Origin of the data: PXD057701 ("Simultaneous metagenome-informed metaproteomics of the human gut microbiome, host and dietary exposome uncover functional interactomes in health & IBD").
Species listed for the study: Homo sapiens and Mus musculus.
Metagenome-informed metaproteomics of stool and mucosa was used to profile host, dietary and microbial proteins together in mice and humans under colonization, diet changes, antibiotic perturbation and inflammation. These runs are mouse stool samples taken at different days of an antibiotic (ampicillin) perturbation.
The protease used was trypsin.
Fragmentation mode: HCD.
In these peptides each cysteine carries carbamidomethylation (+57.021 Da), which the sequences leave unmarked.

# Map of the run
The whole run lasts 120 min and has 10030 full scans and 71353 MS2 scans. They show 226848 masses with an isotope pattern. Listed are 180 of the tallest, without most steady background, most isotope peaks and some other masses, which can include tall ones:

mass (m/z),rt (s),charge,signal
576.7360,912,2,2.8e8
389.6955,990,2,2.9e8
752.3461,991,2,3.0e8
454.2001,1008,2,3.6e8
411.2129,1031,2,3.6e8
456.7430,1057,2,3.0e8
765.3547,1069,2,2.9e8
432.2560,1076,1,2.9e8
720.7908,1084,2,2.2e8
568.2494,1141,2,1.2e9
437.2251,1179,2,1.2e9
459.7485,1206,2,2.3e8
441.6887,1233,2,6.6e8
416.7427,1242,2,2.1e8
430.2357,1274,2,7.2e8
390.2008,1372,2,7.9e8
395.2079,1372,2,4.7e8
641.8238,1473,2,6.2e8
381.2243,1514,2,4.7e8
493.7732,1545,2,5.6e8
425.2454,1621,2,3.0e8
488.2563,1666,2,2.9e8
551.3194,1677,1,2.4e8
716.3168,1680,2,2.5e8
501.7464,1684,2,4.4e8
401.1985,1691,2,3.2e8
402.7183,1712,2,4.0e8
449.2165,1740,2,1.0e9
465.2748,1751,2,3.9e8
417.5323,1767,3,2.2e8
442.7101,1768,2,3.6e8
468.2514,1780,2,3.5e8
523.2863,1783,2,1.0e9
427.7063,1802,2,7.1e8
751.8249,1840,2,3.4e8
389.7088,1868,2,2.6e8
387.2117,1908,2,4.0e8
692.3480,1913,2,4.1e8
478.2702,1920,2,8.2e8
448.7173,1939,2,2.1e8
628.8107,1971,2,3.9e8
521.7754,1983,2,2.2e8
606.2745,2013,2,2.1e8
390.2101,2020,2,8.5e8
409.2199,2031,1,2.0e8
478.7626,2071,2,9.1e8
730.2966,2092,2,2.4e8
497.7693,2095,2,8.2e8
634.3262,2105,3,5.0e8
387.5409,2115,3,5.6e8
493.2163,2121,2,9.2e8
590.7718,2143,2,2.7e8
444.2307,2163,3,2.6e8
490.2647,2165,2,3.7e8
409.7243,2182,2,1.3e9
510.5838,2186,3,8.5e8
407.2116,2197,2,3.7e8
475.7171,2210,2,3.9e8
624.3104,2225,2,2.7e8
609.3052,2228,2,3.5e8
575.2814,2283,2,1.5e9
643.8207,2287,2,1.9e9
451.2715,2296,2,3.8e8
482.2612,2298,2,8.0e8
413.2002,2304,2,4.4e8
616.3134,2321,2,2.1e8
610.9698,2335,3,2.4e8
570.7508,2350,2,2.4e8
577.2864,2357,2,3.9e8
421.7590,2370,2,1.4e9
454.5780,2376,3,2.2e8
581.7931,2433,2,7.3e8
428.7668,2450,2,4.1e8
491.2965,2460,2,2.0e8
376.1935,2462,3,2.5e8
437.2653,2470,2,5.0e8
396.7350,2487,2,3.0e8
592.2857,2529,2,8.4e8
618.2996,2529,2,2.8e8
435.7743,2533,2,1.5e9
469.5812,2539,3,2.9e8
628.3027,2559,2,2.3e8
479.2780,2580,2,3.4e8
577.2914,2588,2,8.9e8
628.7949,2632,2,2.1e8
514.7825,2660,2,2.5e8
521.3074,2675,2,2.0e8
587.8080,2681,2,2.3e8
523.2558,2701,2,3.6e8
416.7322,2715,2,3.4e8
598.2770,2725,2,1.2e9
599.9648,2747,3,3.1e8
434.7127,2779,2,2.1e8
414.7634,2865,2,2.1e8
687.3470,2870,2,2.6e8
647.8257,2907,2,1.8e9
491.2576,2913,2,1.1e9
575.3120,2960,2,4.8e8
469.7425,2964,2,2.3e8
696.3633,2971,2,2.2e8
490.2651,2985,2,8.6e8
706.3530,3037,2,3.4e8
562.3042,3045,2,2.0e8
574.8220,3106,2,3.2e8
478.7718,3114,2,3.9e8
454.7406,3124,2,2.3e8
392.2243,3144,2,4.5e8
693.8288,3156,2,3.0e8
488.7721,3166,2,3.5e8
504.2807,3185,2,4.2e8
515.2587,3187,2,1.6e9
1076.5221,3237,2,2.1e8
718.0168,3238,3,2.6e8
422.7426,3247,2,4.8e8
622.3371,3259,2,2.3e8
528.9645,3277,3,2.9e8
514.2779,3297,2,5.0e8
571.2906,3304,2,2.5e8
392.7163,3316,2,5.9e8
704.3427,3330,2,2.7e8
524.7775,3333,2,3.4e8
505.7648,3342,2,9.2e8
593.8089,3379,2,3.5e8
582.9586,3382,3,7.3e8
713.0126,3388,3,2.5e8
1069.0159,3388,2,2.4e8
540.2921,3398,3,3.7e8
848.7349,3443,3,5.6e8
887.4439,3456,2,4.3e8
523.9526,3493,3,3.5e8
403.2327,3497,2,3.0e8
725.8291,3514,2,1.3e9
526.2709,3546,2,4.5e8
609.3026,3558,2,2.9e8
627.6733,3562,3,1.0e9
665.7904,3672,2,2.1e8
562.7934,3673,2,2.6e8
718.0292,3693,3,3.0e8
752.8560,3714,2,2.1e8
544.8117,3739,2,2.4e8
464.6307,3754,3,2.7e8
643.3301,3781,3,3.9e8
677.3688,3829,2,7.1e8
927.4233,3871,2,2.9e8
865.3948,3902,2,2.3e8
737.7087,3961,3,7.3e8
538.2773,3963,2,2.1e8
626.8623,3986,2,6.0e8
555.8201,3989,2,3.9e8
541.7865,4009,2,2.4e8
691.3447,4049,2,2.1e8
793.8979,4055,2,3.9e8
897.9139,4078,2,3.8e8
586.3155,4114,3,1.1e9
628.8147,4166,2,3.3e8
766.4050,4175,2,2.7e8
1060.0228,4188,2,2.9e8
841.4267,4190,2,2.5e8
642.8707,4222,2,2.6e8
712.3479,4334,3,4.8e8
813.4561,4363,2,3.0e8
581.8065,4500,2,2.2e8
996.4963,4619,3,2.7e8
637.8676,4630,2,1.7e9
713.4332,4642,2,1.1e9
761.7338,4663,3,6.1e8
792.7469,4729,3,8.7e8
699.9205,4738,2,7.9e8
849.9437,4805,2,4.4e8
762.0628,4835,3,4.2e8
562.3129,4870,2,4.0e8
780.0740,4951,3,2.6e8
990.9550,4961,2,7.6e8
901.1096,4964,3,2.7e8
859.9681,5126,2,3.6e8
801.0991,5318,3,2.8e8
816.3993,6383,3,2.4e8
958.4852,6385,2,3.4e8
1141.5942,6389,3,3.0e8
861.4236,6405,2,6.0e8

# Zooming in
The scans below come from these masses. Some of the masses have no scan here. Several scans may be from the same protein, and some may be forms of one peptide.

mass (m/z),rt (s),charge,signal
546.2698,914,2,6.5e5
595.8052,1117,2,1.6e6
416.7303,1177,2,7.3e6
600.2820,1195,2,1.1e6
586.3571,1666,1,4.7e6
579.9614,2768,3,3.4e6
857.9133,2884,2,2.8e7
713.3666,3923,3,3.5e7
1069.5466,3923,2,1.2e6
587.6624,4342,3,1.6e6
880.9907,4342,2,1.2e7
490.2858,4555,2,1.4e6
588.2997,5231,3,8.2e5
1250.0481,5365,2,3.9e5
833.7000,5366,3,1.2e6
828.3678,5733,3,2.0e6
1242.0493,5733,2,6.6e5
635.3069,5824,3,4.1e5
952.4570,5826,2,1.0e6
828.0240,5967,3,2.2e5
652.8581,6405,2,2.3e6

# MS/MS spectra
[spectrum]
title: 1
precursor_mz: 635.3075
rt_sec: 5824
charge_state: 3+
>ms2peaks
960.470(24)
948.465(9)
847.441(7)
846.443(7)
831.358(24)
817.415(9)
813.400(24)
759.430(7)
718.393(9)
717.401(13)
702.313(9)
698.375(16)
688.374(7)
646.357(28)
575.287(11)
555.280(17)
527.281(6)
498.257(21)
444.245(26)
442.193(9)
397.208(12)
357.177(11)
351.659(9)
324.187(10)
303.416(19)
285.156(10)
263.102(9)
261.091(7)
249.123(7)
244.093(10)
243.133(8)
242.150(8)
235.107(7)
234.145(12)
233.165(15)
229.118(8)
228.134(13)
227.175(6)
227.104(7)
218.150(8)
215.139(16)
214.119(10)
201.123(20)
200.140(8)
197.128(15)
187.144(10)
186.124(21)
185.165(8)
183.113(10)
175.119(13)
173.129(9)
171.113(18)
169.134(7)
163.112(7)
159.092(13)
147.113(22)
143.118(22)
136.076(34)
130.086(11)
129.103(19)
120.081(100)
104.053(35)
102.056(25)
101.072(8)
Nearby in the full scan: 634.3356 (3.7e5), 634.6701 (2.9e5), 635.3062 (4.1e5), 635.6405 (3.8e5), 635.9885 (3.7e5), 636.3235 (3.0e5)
Annotation: {"y1 +K": 147.113, "y2 +S": 234.145, "y3 +Y": 397.208, "y4 +T": 498.257, "y6 +SI": 698.375, "y7 +D": 813.400, "y8 +F": 960.470, "b4": 442.193, "b5 +I": 555.280, "b6 +M[Oxidation]": 702.313, "b7 +E": 831.358, "y1-H2O": 129.103, "y1-NH3": 130.086, "a2": 171.113, "a5": 527.281, "internal-SI-CO": 173.129, "internal-SI-H2O": 183.113, "internal-IT-CO": 187.144, "internal-IT-H2O": 197.128, "internal-SI": 201.123, "internal-IT": 215.139, "internal-FD-CO": 235.107, "internal-QI": 242.150, "internal-EL": 243.133, "internal-DQ": 244.093, "internal-FD": 263.102, "internal-DQI": 357.177, "Imm-Q": 101.072, "Imm-E": 102.056, "Imm-M": 104.053, "Imm-F": 120.081, "Imm-Y": 136.076}
Candidates, best first:
  TPDQIM[Oxidation]ELFDSITYSK [99%]
Source protein: Aminopeptidase N (Anpep, P97449, Mus musculus)

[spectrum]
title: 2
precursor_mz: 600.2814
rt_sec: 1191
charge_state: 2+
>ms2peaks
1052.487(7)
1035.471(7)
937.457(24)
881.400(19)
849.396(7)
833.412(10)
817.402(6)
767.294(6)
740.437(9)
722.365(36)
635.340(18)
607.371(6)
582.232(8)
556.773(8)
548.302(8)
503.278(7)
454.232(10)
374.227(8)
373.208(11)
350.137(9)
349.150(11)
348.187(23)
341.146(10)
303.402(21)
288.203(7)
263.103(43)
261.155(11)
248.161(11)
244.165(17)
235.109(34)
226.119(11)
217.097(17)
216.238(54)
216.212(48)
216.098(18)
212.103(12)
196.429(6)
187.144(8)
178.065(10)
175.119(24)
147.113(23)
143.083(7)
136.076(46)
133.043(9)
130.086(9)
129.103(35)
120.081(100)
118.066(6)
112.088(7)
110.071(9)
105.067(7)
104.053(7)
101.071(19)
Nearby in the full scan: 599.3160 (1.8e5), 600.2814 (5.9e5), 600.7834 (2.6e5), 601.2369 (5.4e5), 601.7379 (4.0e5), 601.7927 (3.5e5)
Annotation: {"y1 +K": 147.113, "y2 +N": 261.155, "y3 +S": 348.187, "y5 +SI": 548.302, "y6 +S": 635.340, "y7 +S": 722.365, "y9 +SQ": 937.457, "y10 +D": 1052.487, "b2 +FD": 263.103, "b3 +S": 350.137, "y1-H2O": 129.103, "y1-NH3": 130.086, "y8-NH3": 833.412, "y10-NH3": 1035.471, "a2": 235.109, "internal-SQ": 216.098, "Imm-Q": 101.071, "Imm-F": 120.081}
Candidates, best first:
  FDSQSSSISNK [99%]
Source protein: Aminopeptidase N (Anpep, P97449, Mus musculus)

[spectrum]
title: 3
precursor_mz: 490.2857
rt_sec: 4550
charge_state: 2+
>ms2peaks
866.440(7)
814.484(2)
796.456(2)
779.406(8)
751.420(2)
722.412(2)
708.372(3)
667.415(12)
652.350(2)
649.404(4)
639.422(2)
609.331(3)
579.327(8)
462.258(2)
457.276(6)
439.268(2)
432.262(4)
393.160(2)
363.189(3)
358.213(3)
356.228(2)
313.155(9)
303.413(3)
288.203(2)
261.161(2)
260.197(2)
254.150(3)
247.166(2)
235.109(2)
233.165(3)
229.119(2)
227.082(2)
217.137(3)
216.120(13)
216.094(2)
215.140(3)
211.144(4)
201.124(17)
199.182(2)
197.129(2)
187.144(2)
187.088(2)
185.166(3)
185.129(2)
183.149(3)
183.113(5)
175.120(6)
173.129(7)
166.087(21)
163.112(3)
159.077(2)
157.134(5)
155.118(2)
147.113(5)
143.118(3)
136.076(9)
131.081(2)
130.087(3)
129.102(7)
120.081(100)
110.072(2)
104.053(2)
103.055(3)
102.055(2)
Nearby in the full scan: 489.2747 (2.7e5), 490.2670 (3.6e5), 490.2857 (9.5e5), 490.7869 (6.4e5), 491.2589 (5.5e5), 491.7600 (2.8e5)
Annotation: {"y1 +F": 166.087, "y2 +F": 313.155, "b3 +KQV": 356.228, "b4 +T": 457.276, "b6 +PL": 667.415, "b7 +F": 814.484, "b4-H2O": 439.268, "b6-H2O": 649.404, "a6": 639.422, "internal-VT-CO": 173.129, "internal-VT-H2O": 183.113, "internal-PL-CO": 183.149, "internal-VT": 201.124, "internal-PL": 211.144, "internal-LF-CO": 233.165, "internal-LF": 261.161, "internal-PLF": 358.213, "Imm-F": 120.081}
Candidates, best first:
  KQVTPLFF [90%]
Source protein: Aminopeptidase N (Anpep, P97449, Mus musculus)

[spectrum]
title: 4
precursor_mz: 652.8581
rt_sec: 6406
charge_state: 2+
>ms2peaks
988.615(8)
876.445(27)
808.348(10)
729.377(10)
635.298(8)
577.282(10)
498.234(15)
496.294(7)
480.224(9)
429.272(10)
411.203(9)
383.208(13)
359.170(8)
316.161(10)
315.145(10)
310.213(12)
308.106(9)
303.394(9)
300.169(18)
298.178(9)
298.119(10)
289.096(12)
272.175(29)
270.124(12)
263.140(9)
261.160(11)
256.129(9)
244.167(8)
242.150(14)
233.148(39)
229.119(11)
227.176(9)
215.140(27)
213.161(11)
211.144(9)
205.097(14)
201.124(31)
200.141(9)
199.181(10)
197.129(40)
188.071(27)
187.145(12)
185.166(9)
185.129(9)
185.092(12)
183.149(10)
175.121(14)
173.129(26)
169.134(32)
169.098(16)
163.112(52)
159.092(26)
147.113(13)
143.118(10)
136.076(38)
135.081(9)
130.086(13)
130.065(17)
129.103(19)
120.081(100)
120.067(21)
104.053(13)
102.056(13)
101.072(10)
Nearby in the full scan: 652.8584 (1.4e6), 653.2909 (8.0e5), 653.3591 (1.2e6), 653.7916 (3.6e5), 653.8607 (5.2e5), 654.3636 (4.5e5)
Annotation: {"y1 +T": 120.067, "y2 +I": 233.148, "y4 +PV": 429.272, "b2 +WI": 300.169, "b6": 729.377, "b7 +F": 876.445, "y1-H2O": 102.056, "y2-H2O": 215.140, "a2": 272.175, "internal-PVI": 310.213, "Imm-Q": 101.072, "Imm-M": 104.053, "Imm-F": 120.081, "Imm-W": 159.092}
Candidates, best first:
  WILQMGFPVIT [99%]
Source protein: Aminopeptidase N (Anpep, P97449, Mus musculus)

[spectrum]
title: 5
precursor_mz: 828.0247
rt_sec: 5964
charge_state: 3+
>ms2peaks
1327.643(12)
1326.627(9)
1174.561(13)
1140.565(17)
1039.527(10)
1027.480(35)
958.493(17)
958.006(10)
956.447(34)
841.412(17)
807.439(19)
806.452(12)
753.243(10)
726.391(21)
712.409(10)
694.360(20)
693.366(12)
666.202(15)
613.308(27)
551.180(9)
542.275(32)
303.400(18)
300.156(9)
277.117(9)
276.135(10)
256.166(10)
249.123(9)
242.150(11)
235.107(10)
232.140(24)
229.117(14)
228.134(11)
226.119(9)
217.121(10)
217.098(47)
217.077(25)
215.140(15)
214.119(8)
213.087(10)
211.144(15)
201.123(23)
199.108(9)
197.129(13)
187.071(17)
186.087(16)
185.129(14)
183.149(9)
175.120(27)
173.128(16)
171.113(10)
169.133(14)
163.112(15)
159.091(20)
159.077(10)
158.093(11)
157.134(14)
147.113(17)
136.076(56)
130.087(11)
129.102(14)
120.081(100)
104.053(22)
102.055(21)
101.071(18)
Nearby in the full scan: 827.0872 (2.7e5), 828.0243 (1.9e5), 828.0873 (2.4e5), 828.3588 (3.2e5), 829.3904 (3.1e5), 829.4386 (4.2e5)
Annotation: {"y1 +R": 175.120, "y4 +GFY": 542.275, "y5 +A": 613.308, "y6 +L": 726.391, "y7 +D": 841.412, "y8 +D": 956.447, "y9 +A": 1027.480, "y10 +L": 1140.565, "y12 +GE": 1326.627, "b4": 551.180, "b5 +D": 666.202, "b6 +S": 753.243, "y1-NH3": 158.093, "internal-LAG": 242.150, "internal-AGF": 276.135, "internal-GEL": 300.156, "Imm-Q": 101.071, "Imm-E": 102.055, "Imm-M": 104.053, "Imm-F": 120.081, "Imm-Y": 136.076}
Candidates, best first:
  [Gln->pyro-Glu]-QYEM[Oxidation]DSQFQGELADDLAGFYR [99%]
Source protein: Aminopeptidase N (Anpep, P97449, Mus musculus)

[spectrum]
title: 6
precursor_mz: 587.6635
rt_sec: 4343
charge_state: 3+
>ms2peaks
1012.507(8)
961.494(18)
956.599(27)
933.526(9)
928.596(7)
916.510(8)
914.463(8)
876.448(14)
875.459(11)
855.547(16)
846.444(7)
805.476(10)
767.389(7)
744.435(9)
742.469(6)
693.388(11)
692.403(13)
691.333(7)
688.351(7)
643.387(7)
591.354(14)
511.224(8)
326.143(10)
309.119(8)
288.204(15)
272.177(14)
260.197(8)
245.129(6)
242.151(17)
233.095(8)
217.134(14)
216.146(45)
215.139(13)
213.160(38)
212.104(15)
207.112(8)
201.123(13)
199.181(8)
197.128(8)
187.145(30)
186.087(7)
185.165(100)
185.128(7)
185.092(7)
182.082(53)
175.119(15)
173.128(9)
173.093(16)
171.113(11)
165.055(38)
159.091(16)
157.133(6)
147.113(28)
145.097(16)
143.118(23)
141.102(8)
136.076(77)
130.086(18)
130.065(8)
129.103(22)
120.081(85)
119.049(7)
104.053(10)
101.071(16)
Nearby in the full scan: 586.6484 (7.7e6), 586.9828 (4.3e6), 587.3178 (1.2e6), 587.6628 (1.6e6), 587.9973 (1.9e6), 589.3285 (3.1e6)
Annotation: {"y1 +Y": 182.082, "b2 +VI": 213.160, "b6": 742.469, "b7 +L": 855.547, "b8 +T": 956.599, "a2": 185.165, "a8": 928.596, "internal-PNNQG": 511.224, "Imm-Q": 101.071, "Imm-Y": 136.076}
Candidates, best first:
  VILRPYLTPNNQGLY [85%]
Source protein: Aminopeptidase N (Anpep, P97449, Mus musculus)

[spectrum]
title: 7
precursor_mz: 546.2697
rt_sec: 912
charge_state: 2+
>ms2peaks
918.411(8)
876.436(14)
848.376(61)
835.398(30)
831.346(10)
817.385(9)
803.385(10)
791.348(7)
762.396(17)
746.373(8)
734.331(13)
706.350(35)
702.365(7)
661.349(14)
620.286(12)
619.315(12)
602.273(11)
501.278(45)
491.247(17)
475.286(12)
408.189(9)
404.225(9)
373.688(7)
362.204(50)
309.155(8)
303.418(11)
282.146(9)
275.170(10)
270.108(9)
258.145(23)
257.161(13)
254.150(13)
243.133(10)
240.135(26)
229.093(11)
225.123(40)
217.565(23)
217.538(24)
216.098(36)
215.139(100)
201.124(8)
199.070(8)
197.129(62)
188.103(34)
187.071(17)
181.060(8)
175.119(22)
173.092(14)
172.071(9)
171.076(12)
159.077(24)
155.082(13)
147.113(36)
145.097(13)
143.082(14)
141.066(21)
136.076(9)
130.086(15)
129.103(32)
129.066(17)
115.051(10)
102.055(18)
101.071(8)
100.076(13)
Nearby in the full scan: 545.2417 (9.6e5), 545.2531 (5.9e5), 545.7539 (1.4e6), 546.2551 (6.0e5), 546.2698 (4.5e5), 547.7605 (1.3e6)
Annotation: {"y1 +K": 147.113, "y2 +Q": 275.170, "y3 +S": 362.204, "y4 +I": 475.286, "y6 +GE": 661.349, "y7 +T": 762.396, "y8 +N": 876.436, "b2 +NT": 216.098, "y1-H2O": 129.103, "y1-NH3": 130.086, "y2-H2O": 257.161, "y2-NH3": 258.145, "b2-NH3": 199.070, "a2": 188.103, "Imm-Q": 101.071, "Imm-E": 102.055}
Candidates, best first:
  NTNTGEISQK [99%]
Source protein: Aminopeptidase N (Anpep, P97449, Mus musculus)

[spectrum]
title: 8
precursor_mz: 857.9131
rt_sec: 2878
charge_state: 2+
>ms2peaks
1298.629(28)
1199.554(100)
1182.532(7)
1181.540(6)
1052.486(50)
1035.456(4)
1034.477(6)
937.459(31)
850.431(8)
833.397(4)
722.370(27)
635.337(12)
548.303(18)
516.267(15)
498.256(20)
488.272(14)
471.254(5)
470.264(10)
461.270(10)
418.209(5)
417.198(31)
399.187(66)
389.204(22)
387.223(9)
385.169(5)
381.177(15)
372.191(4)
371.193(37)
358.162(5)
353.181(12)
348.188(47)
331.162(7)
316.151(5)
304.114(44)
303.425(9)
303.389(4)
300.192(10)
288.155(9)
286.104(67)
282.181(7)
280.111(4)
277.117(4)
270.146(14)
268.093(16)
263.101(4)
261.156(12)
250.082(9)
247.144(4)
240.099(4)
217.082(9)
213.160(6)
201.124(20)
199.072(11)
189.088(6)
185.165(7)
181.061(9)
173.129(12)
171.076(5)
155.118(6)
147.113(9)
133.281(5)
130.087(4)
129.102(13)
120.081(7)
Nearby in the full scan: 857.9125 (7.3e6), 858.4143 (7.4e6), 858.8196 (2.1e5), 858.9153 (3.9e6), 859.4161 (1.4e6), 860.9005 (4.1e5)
Compared with scan 2, the neutral mass is about 515.26 Da heavier. Recurring here: that scan's y1, y2, y3, y5, y6, y7, y9 and y10.
Annotation: {"y1 +K": 147.113, "y2 +N": 261.156, "y3 +S": 348.188, "y4 +I": 461.270, "y5 +S": 548.303, "y6 +S": 635.337, "y7 +S": 722.370, "y8 +Q": 850.431, "y9 +S": 937.459, "y10 +D": 1052.486, "y11 +F": 1199.554, "y12 +V": 1298.629, "b2 +ES": 217.082, "b3 +S": 304.114, "b4 +L": 417.198, "b5 +V": 516.267, "y1-H2O": 129.102, "y1-NH3": 130.087, "y3-NH3": 331.162, "y8-NH3": 833.397, "y10-H2O": 1034.477, "y10-NH3": 1035.456, "y11-H2O": 1181.540, "y11-NH3": 1182.532, "b2-H2O": 199.072, "b3-H2O": 286.104, "b4-H2O": 399.187, "b5-H2O": 498.256, "a2": 189.088, "a4": 389.204, "a5": 488.272, "internal-SL-CO": 173.129, "internal-LV-CO": 185.165, "internal-SL": 201.124, "internal-LV": 213.160, "internal-VF": 247.144, "internal-FD": 263.101, "internal-SSL-H2O": 270.146, "internal-SLV-H2O": 282.181, "internal-SSL": 288.155, "internal-SLV": 300.192, "internal-SSLV": 387.223, "Imm-F": 120.081}
Candidates, best first:
  ESSLVFDSQSSSISNK [99%]
Source protein: Aminopeptidase N (Anpep, P97449, Mus musculus)

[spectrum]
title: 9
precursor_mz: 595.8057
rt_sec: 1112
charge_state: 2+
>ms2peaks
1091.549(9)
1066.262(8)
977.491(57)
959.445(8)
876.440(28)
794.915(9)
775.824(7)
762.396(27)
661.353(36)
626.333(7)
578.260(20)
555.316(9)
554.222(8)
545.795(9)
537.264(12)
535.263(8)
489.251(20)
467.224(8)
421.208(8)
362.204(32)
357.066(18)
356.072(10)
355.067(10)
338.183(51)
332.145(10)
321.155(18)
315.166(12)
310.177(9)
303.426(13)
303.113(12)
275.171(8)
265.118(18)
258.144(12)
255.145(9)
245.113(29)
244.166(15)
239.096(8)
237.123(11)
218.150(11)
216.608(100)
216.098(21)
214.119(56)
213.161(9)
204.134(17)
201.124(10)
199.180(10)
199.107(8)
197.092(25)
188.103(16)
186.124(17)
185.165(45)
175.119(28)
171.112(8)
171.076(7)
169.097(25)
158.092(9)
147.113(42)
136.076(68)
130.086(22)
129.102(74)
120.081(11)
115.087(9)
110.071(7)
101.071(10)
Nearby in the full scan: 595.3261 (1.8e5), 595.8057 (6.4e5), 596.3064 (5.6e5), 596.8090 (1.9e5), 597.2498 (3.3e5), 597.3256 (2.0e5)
Compared with scan 7, the neutral mass is about 99.07 Da heavier. Recurring here: that scan's y1, y2, y3, y6, y7 and y8. Shifted by that mass: scan 7's b2 to 315.166 (b3 here).
Annotation: {"y1 +K": 147.113, "y2 +Q": 275.171, "y3 +S": 362.204, "y6 +GEI": 661.353, "y7 +T": 762.396, "y8 +N": 876.440, "y9 +T": 977.491, "y9(2+)": 489.251, "y10 +N": 1091.549, "b2 +VN": 214.119, "b3 +T": 315.166, "y1-H2O": 129.102, "y1-NH3": 130.086, "y2-NH3": 258.144, "y10-H2O(2+)": 537.264, "b2-NH3": 197.092, "a2": 186.124, "Imm-Q": 101.071}
Candidates, best first:
  VNTNTGEISQK [99%]
Source protein: Aminopeptidase N (Anpep, P97449, Mus musculus)

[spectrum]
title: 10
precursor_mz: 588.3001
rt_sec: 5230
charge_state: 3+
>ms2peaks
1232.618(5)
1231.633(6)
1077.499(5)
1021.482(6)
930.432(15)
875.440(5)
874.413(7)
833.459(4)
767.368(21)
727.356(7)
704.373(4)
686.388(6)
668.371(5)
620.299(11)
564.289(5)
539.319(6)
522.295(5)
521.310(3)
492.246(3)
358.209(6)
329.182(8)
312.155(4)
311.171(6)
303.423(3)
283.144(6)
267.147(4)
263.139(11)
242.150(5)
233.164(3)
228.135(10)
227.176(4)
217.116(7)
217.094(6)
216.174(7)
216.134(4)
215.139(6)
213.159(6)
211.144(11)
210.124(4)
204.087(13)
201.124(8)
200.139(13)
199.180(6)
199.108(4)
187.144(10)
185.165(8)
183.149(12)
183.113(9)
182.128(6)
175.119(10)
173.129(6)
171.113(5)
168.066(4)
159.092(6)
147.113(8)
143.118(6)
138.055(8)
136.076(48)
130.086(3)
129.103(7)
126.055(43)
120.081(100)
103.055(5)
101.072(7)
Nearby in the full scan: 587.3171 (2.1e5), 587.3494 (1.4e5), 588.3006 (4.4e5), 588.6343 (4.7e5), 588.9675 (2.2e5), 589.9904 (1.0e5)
Annotation: {"y1 +R": 175.119, "y2 +N[HexNAc]": 492.246, "y3 +Q": 620.299, "y4 +F": 767.368, "y5 +Y": 930.432, "y6 +F": 1077.499, "b2 +QV": 228.135, "b3 +T": 329.182, "b5 +PL": 539.319, "b6 +F": 686.388, "b7 +F": 833.459, "b2-H2O": 210.124, "b3-H2O": 311.171, "b3-NH3": 312.155, "b5-H2O": 521.310, "b5-NH3": 522.295, "b6-H2O": 668.371, "a1": 101.072, "a2": 200.139, "internal-TP-CO": 171.113, "internal-VT-CO": 173.129, "internal-VT-H2O": 183.113, "internal-PL-CO": 183.149, "internal-TP": 199.108, "internal-VT": 201.124, "internal-PL": 211.144, "Imm-F": 120.081, "Imm-Y": 136.076}
Candidates, best first:
  QVTPLFFYFQN[HexNAc]R [90%]
Source protein: Aminopeptidase N (Anpep, P97449, Mus musculus)

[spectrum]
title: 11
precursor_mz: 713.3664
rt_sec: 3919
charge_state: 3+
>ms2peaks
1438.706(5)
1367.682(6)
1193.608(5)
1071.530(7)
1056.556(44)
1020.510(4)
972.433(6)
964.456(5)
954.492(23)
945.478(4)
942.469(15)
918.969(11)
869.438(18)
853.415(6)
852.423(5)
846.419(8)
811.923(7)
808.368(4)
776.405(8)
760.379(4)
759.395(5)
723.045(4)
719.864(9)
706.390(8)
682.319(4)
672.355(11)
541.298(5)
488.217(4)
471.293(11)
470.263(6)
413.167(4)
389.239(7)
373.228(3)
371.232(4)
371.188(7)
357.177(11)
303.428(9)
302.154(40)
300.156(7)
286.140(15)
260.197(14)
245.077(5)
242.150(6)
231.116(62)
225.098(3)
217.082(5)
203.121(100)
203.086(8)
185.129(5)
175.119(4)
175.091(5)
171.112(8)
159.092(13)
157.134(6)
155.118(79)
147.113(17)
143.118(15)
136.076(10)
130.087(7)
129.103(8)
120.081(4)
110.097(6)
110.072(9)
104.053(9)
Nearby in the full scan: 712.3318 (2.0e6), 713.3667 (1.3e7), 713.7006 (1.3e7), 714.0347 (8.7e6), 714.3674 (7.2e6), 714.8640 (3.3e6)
Annotation: {"y1 +K": 147.113, "y2 +I": 260.197, "y3 +E": 389.239, "y6 +PAD": 672.355, "y7 +S": 759.395, "y8 +S": 846.419, "y10 +PL": 1056.556, "y11 +H": 1193.608, "y13 +SS": 1367.682, "y14 +A": 1438.706, "y14(2+)": 719.864, "y15(2+) +L": 776.405, "y16(2+) +A": 811.923, "y17(2+) +D": 869.438, "y18(2+) +V": 918.969, "y19(2+) +A": 954.492, "b2 +VM": 231.116, "b3 +A": 302.154, "b10": 945.478, "y1-H2O": 129.103, "y1-NH3": 130.087, "y3-H2O": 371.232, "y7-H2O(2+)": 371.188, "y9-NH3": 942.469, "a2": 203.121, "internal-AV-CO": 143.118, "internal-AL-CO": 157.134, "internal-AV": 171.112, "internal-MA-CO": 175.091, "internal-AL": 185.129, "internal-MA": 203.086, "internal-DE-CO": 217.082, "internal-SH": 225.098, "internal-DE": 245.077, "internal-AVD": 286.140, "internal-DAL": 300.156, "internal-AVDA": 357.177, "internal-PADE": 413.167, "Imm-M": 104.053, "Imm-H": 110.072}
Candidates, best first:
  VMAVDALASSHPLSSPADEIK [99%]
Source protein: Aminopeptidase N (Anpep, P97449, Mus musculus)

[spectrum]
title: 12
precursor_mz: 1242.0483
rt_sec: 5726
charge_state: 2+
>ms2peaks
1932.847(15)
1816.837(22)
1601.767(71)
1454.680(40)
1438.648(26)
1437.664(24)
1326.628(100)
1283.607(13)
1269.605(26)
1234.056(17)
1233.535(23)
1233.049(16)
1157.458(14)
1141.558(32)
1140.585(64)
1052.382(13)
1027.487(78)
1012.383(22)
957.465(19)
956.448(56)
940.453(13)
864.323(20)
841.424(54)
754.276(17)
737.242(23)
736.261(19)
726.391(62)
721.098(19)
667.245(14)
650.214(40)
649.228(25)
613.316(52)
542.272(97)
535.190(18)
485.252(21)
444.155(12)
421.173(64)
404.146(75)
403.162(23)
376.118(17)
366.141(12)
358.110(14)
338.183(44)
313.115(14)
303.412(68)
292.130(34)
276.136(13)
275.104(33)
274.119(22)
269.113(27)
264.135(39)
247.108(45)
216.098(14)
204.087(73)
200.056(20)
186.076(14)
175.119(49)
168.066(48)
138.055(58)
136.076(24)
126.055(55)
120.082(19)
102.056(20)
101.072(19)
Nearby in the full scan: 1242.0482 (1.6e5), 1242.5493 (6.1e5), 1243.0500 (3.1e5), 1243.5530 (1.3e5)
Relative to scan 5, this peptide measures about 1.03 Da heavier. Recurring here: scan 5's y4, y5, y6, y7, y8, y9, y10 and y12. Shifted by that mass: that scan's b5 to 667.245, b6 to 754.276.
Annotation: {"y1 +R": 175.119, "y2 +Y": 338.183, "y3 +F": 485.252, "y4 +G": 542.272, "y5 +A": 613.316, "y6 +L": 726.391, "y7 +D": 841.424, "y8 +D": 956.448, "y9 +A": 1027.487, "y10 +L": 1140.585, "y11 +E": 1269.605, "y12 +G": 1326.628, "y13 +Q": 1454.680, "y14 +F": 1601.767, "y16 +SQ": 1816.837, "b2 +QY": 292.130, "b3 +E": 421.173, "b5 +MD": 667.245, "b6 +S": 754.276, "b9 +QFQ": 1157.458, "y13-NH3": 1437.664, "b2-H2O": 274.119, "b2-NH3": 275.104, "b3-H2O": 403.162, "b3-NH3": 404.146, "b4-NH3": 535.190, "b5-H2O": 649.228, "b5-NH3": 650.214, "b6-H2O": 736.261, "b6-NH3": 737.242, "b7-H2O": 864.323, "b8-NH3": 1012.383, "a1": 101.072, "a2": 264.135, "p-H2O(2+)": 1233.049, "p-NH3(2+)": 1233.535, "internal-SQ": 216.098, "internal-QF": 276.136, "internal-EMD-H2O": 358.110, "internal-EMD": 376.118, "Imm-E": 102.056, "Imm-F": 120.082, "Imm-Y": 136.076}
Candidates, best first:
  QYEMDSQFQGELADDLAGFYR [99%]
Source protein: Aminopeptidase N (Anpep, P97449, Mus musculus)

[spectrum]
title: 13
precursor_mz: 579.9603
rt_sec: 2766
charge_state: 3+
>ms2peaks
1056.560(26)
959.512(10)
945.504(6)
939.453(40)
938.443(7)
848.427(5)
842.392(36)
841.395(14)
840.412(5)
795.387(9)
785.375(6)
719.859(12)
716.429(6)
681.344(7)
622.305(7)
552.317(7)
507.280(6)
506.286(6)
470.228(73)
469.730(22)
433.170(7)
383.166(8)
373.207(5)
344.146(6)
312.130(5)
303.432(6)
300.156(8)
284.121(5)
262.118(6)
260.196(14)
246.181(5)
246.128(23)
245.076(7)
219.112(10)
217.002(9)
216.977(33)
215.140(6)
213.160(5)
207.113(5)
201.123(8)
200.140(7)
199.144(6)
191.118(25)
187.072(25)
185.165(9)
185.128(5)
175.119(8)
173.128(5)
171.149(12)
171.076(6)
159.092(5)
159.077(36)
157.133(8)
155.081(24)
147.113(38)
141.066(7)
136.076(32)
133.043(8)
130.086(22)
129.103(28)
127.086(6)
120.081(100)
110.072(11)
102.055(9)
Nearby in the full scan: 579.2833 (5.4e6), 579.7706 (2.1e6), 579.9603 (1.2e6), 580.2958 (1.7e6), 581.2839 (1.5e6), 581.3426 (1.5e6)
Against scan 11, the neutral mass is about 400.22 Da lighter. The peaks in common include scan 11's y1, y2, y10 and y14(2+).
Annotation: {"y1 +K": 147.113, "y2 +I": 260.196, "y9": 959.512, "y10 +P": 1056.560, "y14(2+)": 719.859, "b2 +DA": 187.072, "b3 +L": 300.156, "y1-H2O": 129.103, "y1-NH3": 130.086, "a2": 159.077, "internal-SSH": 312.130, "internal-ASSH": 383.166, "Imm-E": 102.055, "Imm-H": 110.072}
Candidates, best first:
  DALASSHPLSSPADEIK [80%]
Source protein: Aminopeptidase N (Anpep, P97449, Mus musculus), if the peptide is right

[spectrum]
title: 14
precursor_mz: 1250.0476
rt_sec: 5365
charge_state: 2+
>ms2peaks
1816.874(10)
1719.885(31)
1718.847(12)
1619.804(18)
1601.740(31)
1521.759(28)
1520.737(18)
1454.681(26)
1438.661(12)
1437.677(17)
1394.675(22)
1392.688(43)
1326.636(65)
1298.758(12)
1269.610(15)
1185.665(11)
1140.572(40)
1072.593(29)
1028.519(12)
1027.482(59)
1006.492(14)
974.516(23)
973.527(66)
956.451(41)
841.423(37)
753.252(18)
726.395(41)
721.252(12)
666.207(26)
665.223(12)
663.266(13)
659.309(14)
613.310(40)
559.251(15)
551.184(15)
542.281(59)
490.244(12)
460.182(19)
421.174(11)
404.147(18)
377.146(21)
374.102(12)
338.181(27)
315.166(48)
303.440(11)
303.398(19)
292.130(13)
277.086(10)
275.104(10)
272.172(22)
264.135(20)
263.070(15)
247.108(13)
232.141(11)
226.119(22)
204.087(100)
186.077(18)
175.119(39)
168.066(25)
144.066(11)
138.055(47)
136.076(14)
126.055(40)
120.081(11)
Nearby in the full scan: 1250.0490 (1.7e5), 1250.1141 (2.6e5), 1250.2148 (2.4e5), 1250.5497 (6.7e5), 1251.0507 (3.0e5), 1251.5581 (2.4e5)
Against scan 12, the neutral mass is about 16.00 Da heavier. Recurring here: scan 12's y7, y8, y9, y10, y11, y12, y13 and y16.
Annotation: {"y1 +R": 175.119, "y2 +Y": 338.181, "y5 +AGF": 613.310, "y6 +L": 726.395, "y7 +D": 841.423, "y8 +D": 956.451, "y9 +A": 1027.482, "y10 +L": 1140.572, "y11 +E": 1269.610, "y12 +G": 1326.636, "y13 +Q": 1454.681, "y16 +SQF": 1816.874, "b2 +QY": 292.130, "b3 +E": 421.174, "y13-NH3": 1437.677, "b2-NH3": 275.104, "b3-NH3": 404.147, "b4-NH3": 551.184, "b5-H2O": 665.223, "b5-NH3": 666.207, "a2": 264.135, "internal-M[Oxidation]D": 263.070, "internal-EM[Oxidation]": 277.086, "Imm-F": 120.081, "Imm-Y": 136.076}
Candidates, best first:
  QYEM[Oxidation]DSQFQGELADDLAGFYR [99%]
Source protein: Aminopeptidase N (Anpep, P97449, Mus musculus)

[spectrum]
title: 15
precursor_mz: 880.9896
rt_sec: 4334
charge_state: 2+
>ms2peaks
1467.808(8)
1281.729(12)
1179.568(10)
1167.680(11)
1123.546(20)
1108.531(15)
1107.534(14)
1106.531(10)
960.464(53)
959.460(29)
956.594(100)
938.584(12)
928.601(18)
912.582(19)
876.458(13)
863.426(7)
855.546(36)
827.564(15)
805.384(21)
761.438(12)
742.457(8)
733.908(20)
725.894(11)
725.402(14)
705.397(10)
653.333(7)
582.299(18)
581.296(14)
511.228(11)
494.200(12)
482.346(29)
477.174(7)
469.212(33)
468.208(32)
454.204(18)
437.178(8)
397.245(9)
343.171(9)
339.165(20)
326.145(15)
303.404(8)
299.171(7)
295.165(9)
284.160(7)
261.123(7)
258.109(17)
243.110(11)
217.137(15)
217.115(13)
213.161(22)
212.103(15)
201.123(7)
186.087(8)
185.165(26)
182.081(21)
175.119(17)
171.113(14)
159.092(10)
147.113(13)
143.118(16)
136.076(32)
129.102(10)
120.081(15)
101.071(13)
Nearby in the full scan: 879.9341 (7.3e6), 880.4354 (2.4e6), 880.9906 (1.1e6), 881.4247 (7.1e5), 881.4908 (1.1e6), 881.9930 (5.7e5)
Same neutral mass as scan 6, in a different charge state and at about the same time. The peaks in common include that scan's b2, b6, b7, b8 and y1.
Annotation: {"y1 +Y": 182.081, "y2 +L": 295.165, "y7": 805.384, "b2 +VI": 213.161, "b4 +LR": 482.346, "b6 +PY": 742.457, "b7 +L": 855.546, "b8 +T": 956.594, "b10 +PN": 1167.680, "b11 +N": 1281.729, "b12(2+) +Q": 705.397, "b13(2+) +G": 733.908, "b8-H2O": 938.584, "b13-NH3(2+)": 725.402, "a2": 185.165, "a8": 928.601, "internal-QGL": 299.171, "internal-PNN": 326.145, "internal-PNNQ": 454.204, "internal-PNNQG": 511.228, "Imm-Q": 101.071, "Imm-Y": 136.076}
Candidates, best first:
  VILRPYLTPNNQGLY [99%]
Source protein: Aminopeptidase N (Anpep, P97449, Mus musculus)

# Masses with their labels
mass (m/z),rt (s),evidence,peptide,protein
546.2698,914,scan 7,NTNTGEISQK,Anpep
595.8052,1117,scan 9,VNTNTGEISQK,Anpep
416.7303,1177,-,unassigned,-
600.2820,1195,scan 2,FDSQSSSISNK,Anpep
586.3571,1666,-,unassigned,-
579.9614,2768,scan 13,DALASSHPLSSPADEIK (uncertain),"Anpep, if the peptide is right"
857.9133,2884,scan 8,ESSLVFDSQSSSISNK,Anpep
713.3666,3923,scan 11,VMAVDALASSHPLSSPADEIK,Anpep
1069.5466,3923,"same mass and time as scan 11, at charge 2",VMAVDALASSHPLSSPADEIK,Anpep
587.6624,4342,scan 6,VILRPYLTPNNQGLY,Anpep
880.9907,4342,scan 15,VILRPYLTPNNQGLY,Anpep
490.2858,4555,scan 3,KQVTPLFF,Anpep
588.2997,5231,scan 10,QVTPLFFYFQN[HexNAc]R,Anpep
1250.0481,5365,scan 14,QYEM[Oxidation]DSQFQGELADDLAGFYR,Anpep
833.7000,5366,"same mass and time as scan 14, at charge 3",QYEM[Oxidation]DSQFQGELADDLAGFYR,Anpep
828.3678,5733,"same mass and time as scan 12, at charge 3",QYEMDSQFQGELADDLAGFYR,Anpep
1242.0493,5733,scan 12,QYEMDSQFQGELADDLAGFYR,Anpep
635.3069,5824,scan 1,TPDQIM[Oxidation]ELFDSITYSK,Anpep
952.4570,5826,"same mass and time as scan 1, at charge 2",TPDQIM[Oxidation]ELFDSITYSK,Anpep
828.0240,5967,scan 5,[Gln->pyro-Glu]-QYEM[Oxidation]DSQFQGELADDLAGFYR,Anpep
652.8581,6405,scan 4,WILQMGFPVIT,Anpep

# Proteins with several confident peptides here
- Scans 1, 2, 3, 4, 5, 6, 7, 8, 9, 10, 11, 12, 14 and 15: 11 peptides of Aminopeptidase N (Anpep, P97449, Mus musculus). These scans cover residues 87-101, 175-195, 363-378, 442-478, 543-564 and 723-735 of its 966 residues. Scan 13 may belong here too.